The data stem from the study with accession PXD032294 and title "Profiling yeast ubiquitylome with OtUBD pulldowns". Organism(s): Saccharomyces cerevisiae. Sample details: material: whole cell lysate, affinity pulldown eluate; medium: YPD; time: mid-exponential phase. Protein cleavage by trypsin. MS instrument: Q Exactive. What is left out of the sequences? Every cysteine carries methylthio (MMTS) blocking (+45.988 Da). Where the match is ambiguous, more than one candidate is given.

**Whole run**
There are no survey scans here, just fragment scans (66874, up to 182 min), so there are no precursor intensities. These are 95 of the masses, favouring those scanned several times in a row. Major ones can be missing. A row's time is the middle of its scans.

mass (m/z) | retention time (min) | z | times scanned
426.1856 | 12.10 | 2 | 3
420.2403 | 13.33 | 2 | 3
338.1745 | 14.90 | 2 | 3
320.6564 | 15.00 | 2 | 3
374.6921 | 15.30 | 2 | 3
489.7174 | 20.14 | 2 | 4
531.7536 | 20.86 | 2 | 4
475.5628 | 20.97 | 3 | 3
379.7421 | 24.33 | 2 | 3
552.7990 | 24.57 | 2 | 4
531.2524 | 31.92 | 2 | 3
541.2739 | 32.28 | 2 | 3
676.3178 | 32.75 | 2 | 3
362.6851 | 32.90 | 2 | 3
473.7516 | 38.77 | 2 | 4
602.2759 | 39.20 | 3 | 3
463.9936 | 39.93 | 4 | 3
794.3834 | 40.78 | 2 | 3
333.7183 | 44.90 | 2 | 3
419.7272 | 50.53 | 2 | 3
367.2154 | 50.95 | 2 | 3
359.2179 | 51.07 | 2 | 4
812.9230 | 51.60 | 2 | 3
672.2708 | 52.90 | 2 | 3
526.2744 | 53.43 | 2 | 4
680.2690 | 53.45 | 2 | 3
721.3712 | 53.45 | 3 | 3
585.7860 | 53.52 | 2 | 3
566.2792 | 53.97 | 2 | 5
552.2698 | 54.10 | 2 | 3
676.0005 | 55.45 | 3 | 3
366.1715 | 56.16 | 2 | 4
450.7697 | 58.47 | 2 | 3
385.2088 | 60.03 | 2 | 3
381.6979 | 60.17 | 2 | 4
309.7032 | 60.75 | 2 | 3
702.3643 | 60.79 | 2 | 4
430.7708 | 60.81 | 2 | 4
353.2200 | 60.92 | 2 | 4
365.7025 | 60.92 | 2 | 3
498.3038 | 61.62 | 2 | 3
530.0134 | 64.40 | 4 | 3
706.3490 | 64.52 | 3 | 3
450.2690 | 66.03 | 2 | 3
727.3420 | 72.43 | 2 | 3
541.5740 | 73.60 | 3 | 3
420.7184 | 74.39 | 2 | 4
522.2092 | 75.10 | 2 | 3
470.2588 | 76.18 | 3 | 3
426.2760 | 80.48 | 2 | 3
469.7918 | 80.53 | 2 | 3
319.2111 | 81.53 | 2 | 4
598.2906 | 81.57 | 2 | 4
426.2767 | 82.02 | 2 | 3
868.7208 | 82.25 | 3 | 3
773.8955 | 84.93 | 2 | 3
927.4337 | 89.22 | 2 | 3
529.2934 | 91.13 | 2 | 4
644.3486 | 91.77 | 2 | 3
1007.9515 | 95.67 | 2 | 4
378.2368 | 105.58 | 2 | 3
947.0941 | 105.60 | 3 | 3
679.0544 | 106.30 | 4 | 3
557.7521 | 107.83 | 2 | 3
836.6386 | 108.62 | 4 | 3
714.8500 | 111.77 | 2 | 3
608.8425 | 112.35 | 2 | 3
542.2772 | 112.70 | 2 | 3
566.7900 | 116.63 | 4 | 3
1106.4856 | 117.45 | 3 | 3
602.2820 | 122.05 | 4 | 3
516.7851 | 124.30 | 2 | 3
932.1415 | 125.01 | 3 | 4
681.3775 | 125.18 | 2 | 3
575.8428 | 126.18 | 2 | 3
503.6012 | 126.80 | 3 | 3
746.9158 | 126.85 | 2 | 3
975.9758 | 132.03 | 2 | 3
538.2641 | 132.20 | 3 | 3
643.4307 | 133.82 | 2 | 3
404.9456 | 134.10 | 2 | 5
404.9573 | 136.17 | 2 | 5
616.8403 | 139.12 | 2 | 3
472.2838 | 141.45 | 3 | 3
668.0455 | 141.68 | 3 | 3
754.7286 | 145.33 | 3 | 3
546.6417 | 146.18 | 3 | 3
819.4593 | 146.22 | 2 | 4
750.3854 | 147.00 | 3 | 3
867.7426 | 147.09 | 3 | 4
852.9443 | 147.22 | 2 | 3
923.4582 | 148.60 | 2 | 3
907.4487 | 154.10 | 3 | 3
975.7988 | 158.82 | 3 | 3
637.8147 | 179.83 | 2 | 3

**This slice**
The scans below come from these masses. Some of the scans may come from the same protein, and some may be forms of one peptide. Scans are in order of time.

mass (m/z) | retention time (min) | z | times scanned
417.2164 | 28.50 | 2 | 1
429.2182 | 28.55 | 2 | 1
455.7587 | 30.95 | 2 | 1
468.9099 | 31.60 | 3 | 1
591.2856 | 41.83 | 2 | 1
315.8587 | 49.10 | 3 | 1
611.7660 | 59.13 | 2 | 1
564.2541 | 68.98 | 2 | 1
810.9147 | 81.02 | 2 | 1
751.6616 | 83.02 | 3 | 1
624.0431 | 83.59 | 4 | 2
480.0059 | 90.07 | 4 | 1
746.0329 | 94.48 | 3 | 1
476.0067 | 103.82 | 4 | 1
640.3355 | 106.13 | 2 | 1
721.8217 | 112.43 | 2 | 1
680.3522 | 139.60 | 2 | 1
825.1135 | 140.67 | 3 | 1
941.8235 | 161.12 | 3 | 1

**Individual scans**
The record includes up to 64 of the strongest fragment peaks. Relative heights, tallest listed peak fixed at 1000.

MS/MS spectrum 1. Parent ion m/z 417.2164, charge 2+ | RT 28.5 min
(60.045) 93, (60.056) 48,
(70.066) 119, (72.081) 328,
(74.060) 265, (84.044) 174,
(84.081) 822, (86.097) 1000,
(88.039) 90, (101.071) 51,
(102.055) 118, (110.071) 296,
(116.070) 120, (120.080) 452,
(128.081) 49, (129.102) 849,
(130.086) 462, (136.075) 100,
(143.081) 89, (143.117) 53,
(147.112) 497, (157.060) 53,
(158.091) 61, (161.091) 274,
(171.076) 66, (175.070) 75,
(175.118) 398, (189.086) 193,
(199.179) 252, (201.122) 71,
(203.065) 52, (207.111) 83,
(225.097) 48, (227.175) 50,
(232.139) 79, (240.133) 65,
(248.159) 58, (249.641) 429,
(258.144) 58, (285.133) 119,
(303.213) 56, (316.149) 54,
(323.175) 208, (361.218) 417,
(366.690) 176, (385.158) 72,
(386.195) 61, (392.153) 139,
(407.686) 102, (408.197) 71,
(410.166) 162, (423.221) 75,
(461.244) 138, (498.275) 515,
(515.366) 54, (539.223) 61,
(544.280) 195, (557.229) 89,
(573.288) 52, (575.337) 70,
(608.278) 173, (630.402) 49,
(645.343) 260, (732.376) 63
Peptide: TSFHSVR
Assignment confidence: very high
Peak annotations:
60.045	S immonium
72.081	V immonium
74.060	a(1)
110.071	H immonium
120.080	F immonium
158.091	y(1)-NH3
161.091	a(2)
171.076	b(2)-H2O
175.118	y(1)
189.086	b(2)
249.641	y(4)²⁺
323.175	y(5)²⁺
361.218	y(3)
366.690	y(6)²⁺
498.275	y(4)
645.343	y(5)
732.376	y(6)

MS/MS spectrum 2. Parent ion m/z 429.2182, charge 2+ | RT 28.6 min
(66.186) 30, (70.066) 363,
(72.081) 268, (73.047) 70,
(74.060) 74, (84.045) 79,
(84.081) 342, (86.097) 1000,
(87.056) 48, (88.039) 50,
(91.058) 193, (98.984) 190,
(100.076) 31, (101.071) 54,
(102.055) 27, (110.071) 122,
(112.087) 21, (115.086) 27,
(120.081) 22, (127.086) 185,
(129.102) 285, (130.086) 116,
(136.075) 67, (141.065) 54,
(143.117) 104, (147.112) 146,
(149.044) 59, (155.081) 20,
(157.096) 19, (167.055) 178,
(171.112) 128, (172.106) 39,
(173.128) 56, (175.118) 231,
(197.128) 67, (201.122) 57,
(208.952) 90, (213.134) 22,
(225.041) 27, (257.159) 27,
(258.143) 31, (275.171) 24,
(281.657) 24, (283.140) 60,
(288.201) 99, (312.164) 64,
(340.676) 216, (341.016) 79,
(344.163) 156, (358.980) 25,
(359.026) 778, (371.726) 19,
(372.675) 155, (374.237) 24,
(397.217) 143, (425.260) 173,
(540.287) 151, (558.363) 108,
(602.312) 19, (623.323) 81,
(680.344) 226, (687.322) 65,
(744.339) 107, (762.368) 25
Peptide: LGM(+15.99)DHLR
Assignment confidence: very high
Peak annotations:
86.097	L/I immonium
88.039	D immonium
110.071	H immonium
112.087	R-NH3 immonium
143.117	a(2)
171.112	b(2)
175.118	y(1)
288.201	y(2)
312.164	y(5)-CH4SO²⁺
340.676	y(6)-CH4SO²⁺
344.163	y(5)²⁺
372.675	y(6)²⁺
397.217	precursor-CH4SO²⁺
425.260	y(3)
540.287	y(4)
623.323	y(5)-CH4SO
680.344	y(6)-CH4SO
687.322	y(5)
744.339	y(6)

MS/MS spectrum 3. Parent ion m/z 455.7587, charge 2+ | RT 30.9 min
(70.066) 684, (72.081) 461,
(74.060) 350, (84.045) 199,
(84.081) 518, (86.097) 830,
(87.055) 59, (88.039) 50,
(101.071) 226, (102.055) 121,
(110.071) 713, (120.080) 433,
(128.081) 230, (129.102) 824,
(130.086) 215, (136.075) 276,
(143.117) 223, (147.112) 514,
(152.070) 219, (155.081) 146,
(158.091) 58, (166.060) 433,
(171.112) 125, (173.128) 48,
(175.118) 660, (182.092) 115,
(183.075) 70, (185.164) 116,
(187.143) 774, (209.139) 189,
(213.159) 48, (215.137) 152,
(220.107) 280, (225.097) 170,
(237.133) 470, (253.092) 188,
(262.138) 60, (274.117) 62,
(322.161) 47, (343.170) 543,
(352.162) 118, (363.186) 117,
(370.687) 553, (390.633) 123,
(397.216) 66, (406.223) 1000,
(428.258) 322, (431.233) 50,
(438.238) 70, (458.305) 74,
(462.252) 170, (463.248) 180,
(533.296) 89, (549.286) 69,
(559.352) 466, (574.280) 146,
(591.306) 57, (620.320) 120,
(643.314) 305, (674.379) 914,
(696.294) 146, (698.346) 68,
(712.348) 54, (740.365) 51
Peptide: VHDTAVIR
Assignment confidence: very high
Peak annotations:
72.081	V immonium
74.060	T immonium
86.097	L/I immonium
88.039	D immonium
110.071	H immonium
158.091	y(1)-NH3
175.118	y(1)
209.139	a(2)
237.133	b(2)
352.162	b(3)
397.216	y(7)-H2O²⁺
406.223	y(7)²⁺
458.305	y(4)
559.352	y(5)
674.379	y(6)

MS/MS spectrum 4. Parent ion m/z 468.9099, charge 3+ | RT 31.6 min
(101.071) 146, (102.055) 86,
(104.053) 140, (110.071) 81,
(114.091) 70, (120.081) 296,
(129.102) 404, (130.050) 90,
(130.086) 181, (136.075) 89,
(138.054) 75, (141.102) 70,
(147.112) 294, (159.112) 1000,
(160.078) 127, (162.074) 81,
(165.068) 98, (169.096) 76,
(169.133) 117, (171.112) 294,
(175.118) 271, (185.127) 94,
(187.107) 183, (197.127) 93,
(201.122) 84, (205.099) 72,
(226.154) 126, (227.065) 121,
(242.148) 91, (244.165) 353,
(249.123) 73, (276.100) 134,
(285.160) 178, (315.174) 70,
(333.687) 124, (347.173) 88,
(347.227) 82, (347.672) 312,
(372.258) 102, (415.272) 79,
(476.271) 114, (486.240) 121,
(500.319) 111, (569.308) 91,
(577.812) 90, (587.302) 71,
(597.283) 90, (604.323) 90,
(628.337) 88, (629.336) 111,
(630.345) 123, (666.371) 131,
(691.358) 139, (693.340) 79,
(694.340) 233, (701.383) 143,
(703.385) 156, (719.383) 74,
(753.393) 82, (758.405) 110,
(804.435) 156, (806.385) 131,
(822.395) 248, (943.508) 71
Peptide: SVM(+15.99)QTDNLQKPK
Assignment confidence: very high
Peak annotations:
101.071	Q immonium
104.053	M immonium
129.102	y(1)-H2O
130.086	y(1)-NH3
147.112	y(1)
159.112	a(2)
169.096	b(2)-H2O
187.107	b(2)
226.154	y(2)-H2O
242.148	y(4)-NH3²⁺
244.165	y(2)
372.258	y(3)
500.319	y(4)
943.508	y(8)

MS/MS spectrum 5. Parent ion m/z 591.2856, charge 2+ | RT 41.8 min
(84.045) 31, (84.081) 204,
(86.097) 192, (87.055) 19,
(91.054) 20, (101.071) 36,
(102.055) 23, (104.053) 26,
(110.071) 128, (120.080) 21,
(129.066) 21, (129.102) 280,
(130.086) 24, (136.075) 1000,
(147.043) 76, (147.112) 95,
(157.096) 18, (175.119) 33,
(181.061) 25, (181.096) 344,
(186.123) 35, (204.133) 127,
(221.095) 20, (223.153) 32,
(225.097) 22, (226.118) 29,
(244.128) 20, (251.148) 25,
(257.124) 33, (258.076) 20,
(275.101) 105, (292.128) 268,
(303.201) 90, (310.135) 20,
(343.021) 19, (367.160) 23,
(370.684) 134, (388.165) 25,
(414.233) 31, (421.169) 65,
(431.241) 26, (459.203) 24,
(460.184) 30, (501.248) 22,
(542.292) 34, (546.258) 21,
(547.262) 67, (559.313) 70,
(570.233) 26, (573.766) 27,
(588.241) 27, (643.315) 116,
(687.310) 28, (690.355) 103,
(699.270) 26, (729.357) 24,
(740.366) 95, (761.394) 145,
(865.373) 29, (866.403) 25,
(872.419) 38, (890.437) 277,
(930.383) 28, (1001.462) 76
Peptide: YQEAMQQVGK
Assignment confidence: very high
Peak annotations:
84.045	E-H2O immonium
84.081	K-NH3 immonium
101.071	Q immonium
102.055	E immonium
104.053	M immonium
129.102	y(1)-H2O
130.086	y(1)-NH3
136.075	Y immonium
147.112	y(1)
157.096	int. VG
186.123	y(2)-H2O
204.133	y(2)
257.124	int. QQ
275.101	b(2)-NH3
292.128	b(2)
303.201	y(3)
388.165	int. MQQ
414.233	y(4)-NH3
421.169	b(3)
459.203	int. AMQQ
460.184	int. QEAM
542.292	y(5)-NH3
559.313	y(5)
690.355	y(6)
761.394	y(7)
872.419	y(8)-H2O
890.437	y(8)
1001.462	y(9)-NH3

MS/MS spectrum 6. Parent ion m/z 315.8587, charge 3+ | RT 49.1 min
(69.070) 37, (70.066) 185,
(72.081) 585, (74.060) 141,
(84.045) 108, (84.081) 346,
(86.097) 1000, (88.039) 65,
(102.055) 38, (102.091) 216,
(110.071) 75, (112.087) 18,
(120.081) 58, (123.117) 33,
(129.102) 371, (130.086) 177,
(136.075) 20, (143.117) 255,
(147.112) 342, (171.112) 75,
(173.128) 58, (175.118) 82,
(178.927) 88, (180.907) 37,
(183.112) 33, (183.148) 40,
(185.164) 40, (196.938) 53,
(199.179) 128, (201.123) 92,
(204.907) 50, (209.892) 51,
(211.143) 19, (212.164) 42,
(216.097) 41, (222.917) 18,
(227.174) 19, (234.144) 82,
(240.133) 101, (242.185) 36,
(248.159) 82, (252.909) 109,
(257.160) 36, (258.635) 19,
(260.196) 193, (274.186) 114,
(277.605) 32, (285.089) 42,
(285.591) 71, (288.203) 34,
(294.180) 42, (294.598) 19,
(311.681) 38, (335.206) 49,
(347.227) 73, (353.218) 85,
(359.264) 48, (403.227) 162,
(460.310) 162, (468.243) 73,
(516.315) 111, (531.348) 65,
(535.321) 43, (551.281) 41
Peptide: KIDELISK
Assignment confidence: high
Could also be: EKIDTVLK - very low
Peak annotations (top candidate):
74.060	y(1)²⁺
84.045	E-H2O immonium
84.081	K-NH3 immonium
86.097	L/I immonium
88.039	D immonium
102.055	E immonium
129.102	y(1)-H2O
130.086	y(1)-NH3
147.112	y(1)
234.144	y(2)
242.185	b(2)
347.227	y(3)
460.310	y(4)
468.243	b(4)-H2O

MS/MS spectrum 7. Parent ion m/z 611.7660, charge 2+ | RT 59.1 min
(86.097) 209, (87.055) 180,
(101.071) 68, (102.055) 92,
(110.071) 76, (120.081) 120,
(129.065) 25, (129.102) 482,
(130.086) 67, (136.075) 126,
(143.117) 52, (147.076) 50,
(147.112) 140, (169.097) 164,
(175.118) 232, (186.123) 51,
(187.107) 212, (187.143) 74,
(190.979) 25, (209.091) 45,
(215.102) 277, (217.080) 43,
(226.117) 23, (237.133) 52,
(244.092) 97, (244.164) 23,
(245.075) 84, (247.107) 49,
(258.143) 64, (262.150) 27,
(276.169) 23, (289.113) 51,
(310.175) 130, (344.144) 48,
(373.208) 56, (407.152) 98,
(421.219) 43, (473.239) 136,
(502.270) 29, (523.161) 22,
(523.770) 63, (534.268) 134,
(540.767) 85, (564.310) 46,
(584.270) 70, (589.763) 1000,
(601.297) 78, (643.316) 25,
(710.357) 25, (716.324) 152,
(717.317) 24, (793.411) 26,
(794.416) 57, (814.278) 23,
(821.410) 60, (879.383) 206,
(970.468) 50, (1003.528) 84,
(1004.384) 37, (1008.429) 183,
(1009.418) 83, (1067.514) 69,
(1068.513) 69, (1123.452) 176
Peptide: VDEYDQYYK
Assignment confidence: very high
Peak annotations:
101.071	Q immonium
102.055	E immonium
129.102	y(1)-H2O
130.086	y(1)-NH3
136.075	Y immonium
147.112	y(1)
187.107	a(2)
215.102	b(2)
310.175	y(2)
344.144	b(3)
407.152	int. YDQ
473.239	y(3)
584.270	y(4)-NH3
601.297	y(4)
716.324	y(5)
879.383	y(6)
1008.429	y(7)
1123.452	y(8)

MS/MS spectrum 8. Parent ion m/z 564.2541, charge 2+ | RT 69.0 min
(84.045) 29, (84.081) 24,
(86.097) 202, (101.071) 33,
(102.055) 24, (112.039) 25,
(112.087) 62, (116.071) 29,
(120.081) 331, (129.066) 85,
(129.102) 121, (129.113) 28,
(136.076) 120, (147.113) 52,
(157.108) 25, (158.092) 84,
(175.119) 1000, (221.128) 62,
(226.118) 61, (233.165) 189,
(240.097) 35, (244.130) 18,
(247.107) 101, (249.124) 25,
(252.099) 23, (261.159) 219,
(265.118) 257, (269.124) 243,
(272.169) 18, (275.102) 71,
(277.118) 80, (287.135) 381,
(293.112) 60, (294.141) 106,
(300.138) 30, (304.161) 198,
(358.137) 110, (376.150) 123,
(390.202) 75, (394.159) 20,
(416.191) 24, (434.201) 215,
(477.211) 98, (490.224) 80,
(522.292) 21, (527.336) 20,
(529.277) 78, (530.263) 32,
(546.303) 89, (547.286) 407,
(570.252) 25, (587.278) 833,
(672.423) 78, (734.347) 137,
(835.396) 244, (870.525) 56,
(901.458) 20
Peptide: EYTFPGEER
Assignment confidence: very high
Peak annotations:
84.045	E-H2O immonium
102.055	a(1)
112.087	R-NH3 immonium
120.081	F immonium
129.113	R immonium
136.076	Y immonium
157.108	y(1)-H2O
158.092	y(1)-NH3
175.119	y(1)
221.128	int. TF-CO
249.124	int. TF
265.118	a(2)
275.102	b(2)-H2O
287.135	y(2)-NH3
293.112	b(2)
294.141	y(5)²⁺
304.161	y(2)
376.150	b(3)-H2O
394.159	b(3)
490.224	y(4)
570.252	y(5)-NH3
587.278	y(5)
734.347	y(6)
835.396	y(7)

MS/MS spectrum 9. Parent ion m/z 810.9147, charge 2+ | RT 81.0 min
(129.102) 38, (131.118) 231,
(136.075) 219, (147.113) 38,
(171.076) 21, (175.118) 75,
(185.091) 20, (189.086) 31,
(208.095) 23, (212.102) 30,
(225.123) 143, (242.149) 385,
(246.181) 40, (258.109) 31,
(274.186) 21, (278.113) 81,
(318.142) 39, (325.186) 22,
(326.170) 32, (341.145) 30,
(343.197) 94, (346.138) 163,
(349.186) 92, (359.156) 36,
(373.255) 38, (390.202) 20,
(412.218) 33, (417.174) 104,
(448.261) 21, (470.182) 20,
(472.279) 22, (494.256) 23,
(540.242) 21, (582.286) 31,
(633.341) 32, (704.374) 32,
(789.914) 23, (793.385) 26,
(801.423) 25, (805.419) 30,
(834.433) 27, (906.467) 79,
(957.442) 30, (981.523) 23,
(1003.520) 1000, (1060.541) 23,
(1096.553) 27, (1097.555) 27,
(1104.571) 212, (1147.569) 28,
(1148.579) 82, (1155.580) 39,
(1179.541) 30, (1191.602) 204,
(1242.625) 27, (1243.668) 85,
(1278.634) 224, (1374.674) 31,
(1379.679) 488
Peptide: LQTSSTPTTAMEVVR
Assignment confidence: very high
Peak annotations:
171.076	int. TS-H2O
175.118	y(1)
189.086	int. TS
225.123	b(2)-NH3
242.149	b(2)
274.186	y(2)
325.186	b(3)-H2O
326.170	b(3)-NH3
343.197	b(3)
373.255	y(3)
412.218	b(4)-H2O
633.341	y(5)
704.374	y(6)
805.419	y(7)
906.467	y(8)
1003.520	y(9)
1104.571	y(10)
1191.602	y(11)
1278.634	y(12)
1379.679	y(13)

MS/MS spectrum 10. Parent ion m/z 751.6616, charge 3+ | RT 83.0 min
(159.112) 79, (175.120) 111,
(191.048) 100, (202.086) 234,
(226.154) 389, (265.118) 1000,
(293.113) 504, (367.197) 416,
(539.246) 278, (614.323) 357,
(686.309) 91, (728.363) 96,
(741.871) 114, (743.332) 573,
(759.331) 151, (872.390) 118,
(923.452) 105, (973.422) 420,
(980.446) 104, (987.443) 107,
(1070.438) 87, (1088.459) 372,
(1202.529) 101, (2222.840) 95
Peptide: YEPKPDSSM(+15.99)LDTEGFGDGYK via the M+1 peak
Assignment confidence: high
Peak annotations:
226.154	int. PK
265.118	a(2)
293.113	b(2)
367.197	y(3)
539.246	y(5)
686.309	y(6)
743.332	y(7)
872.390	y(8)
973.422	y(9)
980.446	y(18)²⁺
987.443	b(9)-CH4SO
1070.438	y(10)-H2O
1088.459	y(10)

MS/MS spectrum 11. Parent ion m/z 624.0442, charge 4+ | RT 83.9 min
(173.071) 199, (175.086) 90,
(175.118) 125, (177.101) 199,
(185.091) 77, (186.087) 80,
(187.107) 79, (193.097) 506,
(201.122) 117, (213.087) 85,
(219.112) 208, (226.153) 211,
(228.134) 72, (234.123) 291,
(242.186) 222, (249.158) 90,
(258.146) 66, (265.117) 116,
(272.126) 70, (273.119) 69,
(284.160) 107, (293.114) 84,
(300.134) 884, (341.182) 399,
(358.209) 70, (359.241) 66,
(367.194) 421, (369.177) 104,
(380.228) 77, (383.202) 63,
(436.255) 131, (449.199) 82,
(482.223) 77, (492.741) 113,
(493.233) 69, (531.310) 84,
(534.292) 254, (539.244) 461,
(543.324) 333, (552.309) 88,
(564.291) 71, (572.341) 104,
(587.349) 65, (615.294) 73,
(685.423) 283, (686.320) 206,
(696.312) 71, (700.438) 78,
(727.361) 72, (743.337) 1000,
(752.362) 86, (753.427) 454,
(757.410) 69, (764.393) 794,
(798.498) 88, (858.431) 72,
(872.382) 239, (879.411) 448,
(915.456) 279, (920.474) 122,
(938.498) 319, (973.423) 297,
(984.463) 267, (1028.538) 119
Peptide: LKYEPKPDSSM(+15.99)LDTEGFGDGYK
Assignment confidence: high
Peak annotations:
242.186	b(2)
341.182	int. KPD
367.194	y(3)
380.228	b(6)²⁺
482.223	y(4)
534.292	b(4)
539.244	y(5)
564.291	b(10)-H2O²⁺
686.320	y(6)
743.337	y(7)
752.362	b(13)-NH3²⁺
872.382	y(8)
973.423	y(9)

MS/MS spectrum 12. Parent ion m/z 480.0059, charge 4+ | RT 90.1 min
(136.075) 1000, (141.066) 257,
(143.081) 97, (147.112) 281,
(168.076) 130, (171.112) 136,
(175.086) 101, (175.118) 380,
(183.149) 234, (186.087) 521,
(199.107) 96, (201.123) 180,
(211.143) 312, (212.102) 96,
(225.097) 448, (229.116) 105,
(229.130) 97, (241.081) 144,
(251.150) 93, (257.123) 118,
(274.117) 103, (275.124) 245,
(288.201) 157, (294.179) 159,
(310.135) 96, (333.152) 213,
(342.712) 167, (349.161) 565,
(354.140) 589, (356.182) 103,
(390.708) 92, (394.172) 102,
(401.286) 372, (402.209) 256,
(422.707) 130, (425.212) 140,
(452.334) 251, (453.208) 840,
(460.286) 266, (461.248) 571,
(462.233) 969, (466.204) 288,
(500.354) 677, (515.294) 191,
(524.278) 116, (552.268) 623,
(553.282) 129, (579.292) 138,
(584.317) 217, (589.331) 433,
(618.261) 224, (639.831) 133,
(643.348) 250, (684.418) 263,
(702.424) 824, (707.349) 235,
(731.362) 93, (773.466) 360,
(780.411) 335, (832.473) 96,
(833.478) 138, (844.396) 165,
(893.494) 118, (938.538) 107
Peptide: SHEVVPTPLIHQISGM(+15.99)R
Assignment confidence: very high
Peak annotations:
175.118	y(1)
225.097	b(2)
354.140	b(3)
390.708	y(7)-CH4SO²⁺
402.209	y(4)-CH4SO
422.707	y(7)²⁺
425.212	a(4)
453.208	b(4)
466.204	y(4)
515.294	y(5)-CH4SO
579.292	y(5)
584.317	y(10)²⁺
643.348	y(6)-CH4SO
702.424	int. PLIHQI
707.349	y(6)
780.411	y(7)-CH4SO
893.494	y(8)-CH4SO

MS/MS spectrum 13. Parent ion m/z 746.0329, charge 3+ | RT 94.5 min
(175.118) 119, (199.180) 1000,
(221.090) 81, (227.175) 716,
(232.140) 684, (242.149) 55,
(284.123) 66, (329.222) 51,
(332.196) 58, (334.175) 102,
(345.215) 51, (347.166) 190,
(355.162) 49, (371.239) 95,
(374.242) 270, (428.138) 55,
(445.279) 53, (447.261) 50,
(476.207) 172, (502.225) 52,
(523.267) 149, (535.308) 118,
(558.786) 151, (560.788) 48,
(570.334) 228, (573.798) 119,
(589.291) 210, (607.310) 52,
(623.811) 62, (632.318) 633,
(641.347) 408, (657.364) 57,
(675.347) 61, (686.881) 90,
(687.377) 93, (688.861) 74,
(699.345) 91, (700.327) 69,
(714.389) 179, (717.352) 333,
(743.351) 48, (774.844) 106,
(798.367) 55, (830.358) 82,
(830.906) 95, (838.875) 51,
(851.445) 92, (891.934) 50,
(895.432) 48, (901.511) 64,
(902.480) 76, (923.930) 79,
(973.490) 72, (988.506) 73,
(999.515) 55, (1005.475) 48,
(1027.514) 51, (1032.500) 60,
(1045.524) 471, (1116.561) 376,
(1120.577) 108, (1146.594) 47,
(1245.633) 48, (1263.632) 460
Peptide: ILYGLQSANYDM(+15.99)HGSPGGLAR
Assignment confidence: very high
Peak annotations:
175.118	y(1)
199.180	a(2)
227.175	b(2)
242.149	int. GLA
334.175	int. LYG
447.261	b(4)
570.334	y(6)
657.364	y(7)
714.389	y(8)
774.844	y(15)²⁺
830.358	y(16)-NH3²⁺
838.875	y(16)²⁺
851.445	y(9)
891.934	y(18)-CH4SO²⁺
923.930	y(18)²⁺

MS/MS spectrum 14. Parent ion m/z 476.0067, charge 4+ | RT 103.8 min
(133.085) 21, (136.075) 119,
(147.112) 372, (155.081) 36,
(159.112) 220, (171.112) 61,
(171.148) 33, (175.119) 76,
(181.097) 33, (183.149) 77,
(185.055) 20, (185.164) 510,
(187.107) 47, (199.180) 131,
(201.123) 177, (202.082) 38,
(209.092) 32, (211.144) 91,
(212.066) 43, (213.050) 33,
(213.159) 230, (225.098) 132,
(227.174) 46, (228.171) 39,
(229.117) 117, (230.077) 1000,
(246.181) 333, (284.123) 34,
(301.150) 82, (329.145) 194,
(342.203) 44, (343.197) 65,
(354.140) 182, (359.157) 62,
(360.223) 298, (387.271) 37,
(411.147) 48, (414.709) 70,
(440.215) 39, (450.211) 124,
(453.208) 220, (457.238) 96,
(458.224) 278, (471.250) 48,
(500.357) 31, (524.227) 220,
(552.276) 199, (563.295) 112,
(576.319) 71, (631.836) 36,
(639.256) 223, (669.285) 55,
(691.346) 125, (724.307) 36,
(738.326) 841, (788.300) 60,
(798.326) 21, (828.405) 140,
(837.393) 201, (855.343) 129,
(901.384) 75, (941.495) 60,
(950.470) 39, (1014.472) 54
Relative to scan 12, this peptide measures about 16.00 Da lighter. The peaks in common include that scan's b(2), b(3), b(4) and y(1). Moved by the same mass, divided by the ion's charge: that scan's y(4) to 450.211, y(5) to 563.295, y(6) to 691.346, y(7)²⁺ to 414.709, y(10)²⁺ to 576.319.
Peptide: SHEVVPTPLIHQISGMR
Assignment confidence: very high
Peak annotations:
175.119	y(1)
225.098	b(2)
354.140	b(3)
414.709	y(7)²⁺
450.211	y(4)
453.208	b(4)
471.250	y(8)²⁺
552.276	b(5)
563.295	y(5)
576.319	y(10)²⁺
691.346	y(6)
828.405	y(7)
941.495	y(8)

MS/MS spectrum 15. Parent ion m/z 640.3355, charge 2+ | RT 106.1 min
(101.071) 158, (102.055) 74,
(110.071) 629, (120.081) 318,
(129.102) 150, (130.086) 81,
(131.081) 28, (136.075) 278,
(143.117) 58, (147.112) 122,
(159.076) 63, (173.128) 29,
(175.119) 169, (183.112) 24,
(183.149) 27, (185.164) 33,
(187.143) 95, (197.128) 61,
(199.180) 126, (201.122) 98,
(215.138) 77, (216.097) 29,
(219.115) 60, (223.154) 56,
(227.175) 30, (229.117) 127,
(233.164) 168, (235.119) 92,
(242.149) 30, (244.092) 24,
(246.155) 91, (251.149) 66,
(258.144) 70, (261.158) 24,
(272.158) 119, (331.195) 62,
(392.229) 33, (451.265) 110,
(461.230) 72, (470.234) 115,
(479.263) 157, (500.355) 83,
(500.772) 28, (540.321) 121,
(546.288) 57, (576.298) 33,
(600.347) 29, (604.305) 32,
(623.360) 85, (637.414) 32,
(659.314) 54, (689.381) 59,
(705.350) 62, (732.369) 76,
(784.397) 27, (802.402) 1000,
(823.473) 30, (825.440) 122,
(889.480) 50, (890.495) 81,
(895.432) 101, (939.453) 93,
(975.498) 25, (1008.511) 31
Peptide: TGLIYWTNPSK
Assignment confidence: very high
Peak annotations:
129.102	y(1)-H2O
130.086	y(1)-NH3
131.081	a(2)
136.075	Y immonium
147.112	y(1)
159.076	b(2)
272.158	b(3)
331.195	y(3)
546.288	y(5)
732.369	y(6)
895.432	y(7)
1008.511	y(8)

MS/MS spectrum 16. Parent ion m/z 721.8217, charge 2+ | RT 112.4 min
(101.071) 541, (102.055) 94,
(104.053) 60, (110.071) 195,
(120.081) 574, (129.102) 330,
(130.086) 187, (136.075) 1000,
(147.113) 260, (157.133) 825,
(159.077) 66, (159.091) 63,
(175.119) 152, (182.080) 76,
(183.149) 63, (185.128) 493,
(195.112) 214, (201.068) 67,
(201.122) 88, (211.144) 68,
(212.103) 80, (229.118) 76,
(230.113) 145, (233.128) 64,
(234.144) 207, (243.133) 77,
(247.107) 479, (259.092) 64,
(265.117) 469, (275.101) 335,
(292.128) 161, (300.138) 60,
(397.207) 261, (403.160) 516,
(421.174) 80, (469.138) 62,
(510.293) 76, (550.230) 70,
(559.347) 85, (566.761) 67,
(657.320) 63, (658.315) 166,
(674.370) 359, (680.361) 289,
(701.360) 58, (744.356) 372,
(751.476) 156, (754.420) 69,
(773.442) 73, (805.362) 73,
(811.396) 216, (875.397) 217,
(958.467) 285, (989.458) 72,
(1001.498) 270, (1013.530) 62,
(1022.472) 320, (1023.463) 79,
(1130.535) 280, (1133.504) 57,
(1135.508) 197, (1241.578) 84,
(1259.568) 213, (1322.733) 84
Peptide: EYQFMSM(+15.99)LYSK
Assignment confidence: very high
Peak annotations:
101.071	Q immonium
102.055	a(1)
104.053	M immonium
120.081	F immonium
129.102	y(1)-H2O
130.086	y(1)-NH3
136.075	Y immonium
147.113	y(1)
234.144	y(2)
265.117	a(2)
275.101	b(2)-H2O
292.128	int. YQ
397.207	y(3)
403.160	b(3)-H2O
421.174	b(3)
510.293	y(4)
550.230	b(4)-H2O
566.761	y(9)-H2O²⁺
657.320	y(5)
680.361	y(6)-CH4SO
744.356	y(6)
811.396	y(7)-CH4SO
875.397	y(7)
958.467	y(8)-CH4SO
1022.472	y(8)
1133.504	y(9)-NH3

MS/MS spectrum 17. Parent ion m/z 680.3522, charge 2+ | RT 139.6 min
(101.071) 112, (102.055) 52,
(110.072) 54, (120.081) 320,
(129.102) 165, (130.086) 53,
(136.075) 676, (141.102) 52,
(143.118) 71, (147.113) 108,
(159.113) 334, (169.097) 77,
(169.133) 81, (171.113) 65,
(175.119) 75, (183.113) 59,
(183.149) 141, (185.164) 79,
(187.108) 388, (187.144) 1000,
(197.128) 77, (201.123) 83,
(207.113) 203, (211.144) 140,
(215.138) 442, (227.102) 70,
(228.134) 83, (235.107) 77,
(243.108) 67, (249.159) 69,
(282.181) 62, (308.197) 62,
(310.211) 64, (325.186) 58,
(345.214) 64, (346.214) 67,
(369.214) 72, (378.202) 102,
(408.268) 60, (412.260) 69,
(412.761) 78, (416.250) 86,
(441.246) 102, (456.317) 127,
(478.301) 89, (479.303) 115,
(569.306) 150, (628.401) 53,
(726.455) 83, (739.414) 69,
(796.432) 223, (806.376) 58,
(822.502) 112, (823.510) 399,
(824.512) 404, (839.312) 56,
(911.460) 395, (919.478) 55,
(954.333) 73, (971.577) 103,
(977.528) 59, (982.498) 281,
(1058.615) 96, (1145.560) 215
Peptide: TLYAN(+0.98)GGIGAFFK
Assignment confidence: very high
Peak annotations:
120.081	F immonium
129.102	y(1)-H2O
130.086	y(1)-NH3
136.075	Y immonium
143.118	int. GI-CO
147.113	y(1)
171.113	int. GI
187.144	a(2)
197.128	b(2)-H2O
207.113	int. YA-CO
215.138	b(2)
228.134	int. GGI
235.107	int. YA
378.202	b(3)
441.246	y(3)
569.306	y(5)
739.414	y(7)
796.432	y(8)
911.460	y(9)
982.498	y(10)
1145.560	y(11)

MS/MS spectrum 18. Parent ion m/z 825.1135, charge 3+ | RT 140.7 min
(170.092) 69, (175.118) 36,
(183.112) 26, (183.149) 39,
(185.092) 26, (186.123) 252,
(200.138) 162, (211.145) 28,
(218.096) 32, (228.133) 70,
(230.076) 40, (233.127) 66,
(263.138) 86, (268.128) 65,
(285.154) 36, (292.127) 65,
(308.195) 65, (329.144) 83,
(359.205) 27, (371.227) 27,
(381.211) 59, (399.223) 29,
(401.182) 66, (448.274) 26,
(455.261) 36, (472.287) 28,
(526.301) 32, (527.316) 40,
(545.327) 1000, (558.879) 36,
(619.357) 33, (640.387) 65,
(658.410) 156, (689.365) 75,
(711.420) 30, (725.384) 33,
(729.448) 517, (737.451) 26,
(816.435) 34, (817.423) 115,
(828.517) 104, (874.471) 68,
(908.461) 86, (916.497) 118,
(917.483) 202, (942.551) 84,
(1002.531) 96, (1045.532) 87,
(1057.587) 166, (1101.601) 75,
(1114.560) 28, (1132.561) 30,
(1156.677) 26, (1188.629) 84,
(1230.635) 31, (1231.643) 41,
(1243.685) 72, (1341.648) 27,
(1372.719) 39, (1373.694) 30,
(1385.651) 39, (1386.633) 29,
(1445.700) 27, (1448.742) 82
Peptide: GKPPLFAYQVESVDNVAIPSTLK
Assignment confidence: very high
Peak annotations:
183.149	int. PL-CO
185.092	int. PS
186.123	b(2)
200.138	int. QV-CO
211.145	int. PL
228.133	int. QV
230.076	int. DN
285.154	int. NVA
292.127	int. YQ
308.195	int. PPL
329.144	int. VDN
399.223	int. IPST
448.274	y(4)
455.261	int. PPLF
526.301	int. PPLFA
527.316	y(5)-H2O
545.327	y(5)
640.387	b(6)
658.410	y(6)
689.365	int. PPLFAY
711.420	b(7)
729.448	y(7)
828.517	y(8)
874.471	b(8)
908.461	b(17)²⁺
917.483	y(17)²⁺
942.551	y(9)
1002.531	b(9)
1057.587	y(10)
1101.601	b(10)
1156.677	y(11)
1230.635	b(11)
1231.643	b(11) M+1
1243.685	y(12)
1372.719	y(13)

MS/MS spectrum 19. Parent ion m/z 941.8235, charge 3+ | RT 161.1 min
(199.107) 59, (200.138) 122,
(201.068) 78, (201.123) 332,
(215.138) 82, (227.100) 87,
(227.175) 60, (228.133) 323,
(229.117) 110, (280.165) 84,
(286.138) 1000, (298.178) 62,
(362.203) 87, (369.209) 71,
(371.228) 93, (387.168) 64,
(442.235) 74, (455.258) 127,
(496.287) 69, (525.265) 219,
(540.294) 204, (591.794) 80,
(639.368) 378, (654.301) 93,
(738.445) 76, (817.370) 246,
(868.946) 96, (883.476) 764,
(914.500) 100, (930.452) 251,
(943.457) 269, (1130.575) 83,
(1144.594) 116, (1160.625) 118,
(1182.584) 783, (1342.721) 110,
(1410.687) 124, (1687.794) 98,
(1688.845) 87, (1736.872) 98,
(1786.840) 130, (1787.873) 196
Peptide: GLDIPTVELVVNYDIPSDPDVFIHR
Assignment confidence: high
Peak annotations:
286.138	b(3)
442.235	y(7)²⁺
540.294	int. PTVEL
591.794	y(10)²⁺
639.368	int. PTVELV
883.476	y(7)
943.457	y(16)²⁺
1182.584	y(10)
1410.687	y(12)
1687.794	y(14)
1786.840	y(15)

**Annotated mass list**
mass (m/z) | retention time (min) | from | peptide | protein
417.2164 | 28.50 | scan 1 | TSFHSVR | RIO2
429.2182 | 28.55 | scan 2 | LGM(+15.99)DHLR | YAP1802
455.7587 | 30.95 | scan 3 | VHDTAVIR | DBP8
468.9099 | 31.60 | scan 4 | SVM(+15.99)QTDNLQKPK | YMC1
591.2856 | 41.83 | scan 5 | YQEAMQQVGK | NPA3
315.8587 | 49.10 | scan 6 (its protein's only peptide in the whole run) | KIDELISK | MSH1 (rests on one peptide)
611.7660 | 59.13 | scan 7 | VDEYDQYYK | NPA3
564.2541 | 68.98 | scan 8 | EYTFPGEER | NPA3
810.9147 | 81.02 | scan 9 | LQTSSTPTTAMEVVR | YMC1
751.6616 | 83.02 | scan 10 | YEPKPDSSM(+15.99)LDTEGFGDGYK via the M+1 peak | RIO2
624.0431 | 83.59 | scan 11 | LKYEPKPDSSM(+15.99)LDTEGFGDGYK | RIO2
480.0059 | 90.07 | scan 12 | SHEVVPTPLIHQISGM(+15.99)R | RIO2
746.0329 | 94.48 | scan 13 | ILYGLQSANYDM(+15.99)HGSPGGLAR | AUR1
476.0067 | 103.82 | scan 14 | SHEVVPTPLIHQISGMR | RIO2
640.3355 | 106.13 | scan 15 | TGLIYWTNPSK | RTN2
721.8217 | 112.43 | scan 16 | EYQFMSM(+15.99)LYSK | RIO2
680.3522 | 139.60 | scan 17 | TLYAN(+0.98)GGIGAFFK | YMC1
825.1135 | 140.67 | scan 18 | GKPPLFAYQVESVDNVAIPSTLK | DBP8
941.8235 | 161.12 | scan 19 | GLDIPTVELVVNYDIPSDPDVFIHR | DBP8

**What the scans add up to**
- Scans 1, 10, 11, 12, 14 and 16: 5 peptides of Serine/threonine-protein kinase RIO2 (RIO2, P40160). These scans cover residues 28-44, 130-136, 162-172 and 284-305 of its 425 residues.
- Scans 3, 18 and 19: 3 peptides of ATP-dependent RNA helicase DBP8 (DBP8, P38719). These scans cover residues 206-228, 317-341 and 383-390 of its 431 residues.
- Scans 4, 9 and 17: 3 peptides of Mitochondrial glycine transporter YMC1 (YMC1, P32331). These scans cover residues 53-67, 245-256 and 267-279 of its 307 residues.
- Scans 5, 7 and 8: 3 peptides of GPN-loop GTPase 1 (NPA3, P47122). These scans cover residues 256-264, 335-343 and 360-369 of its 385 residues.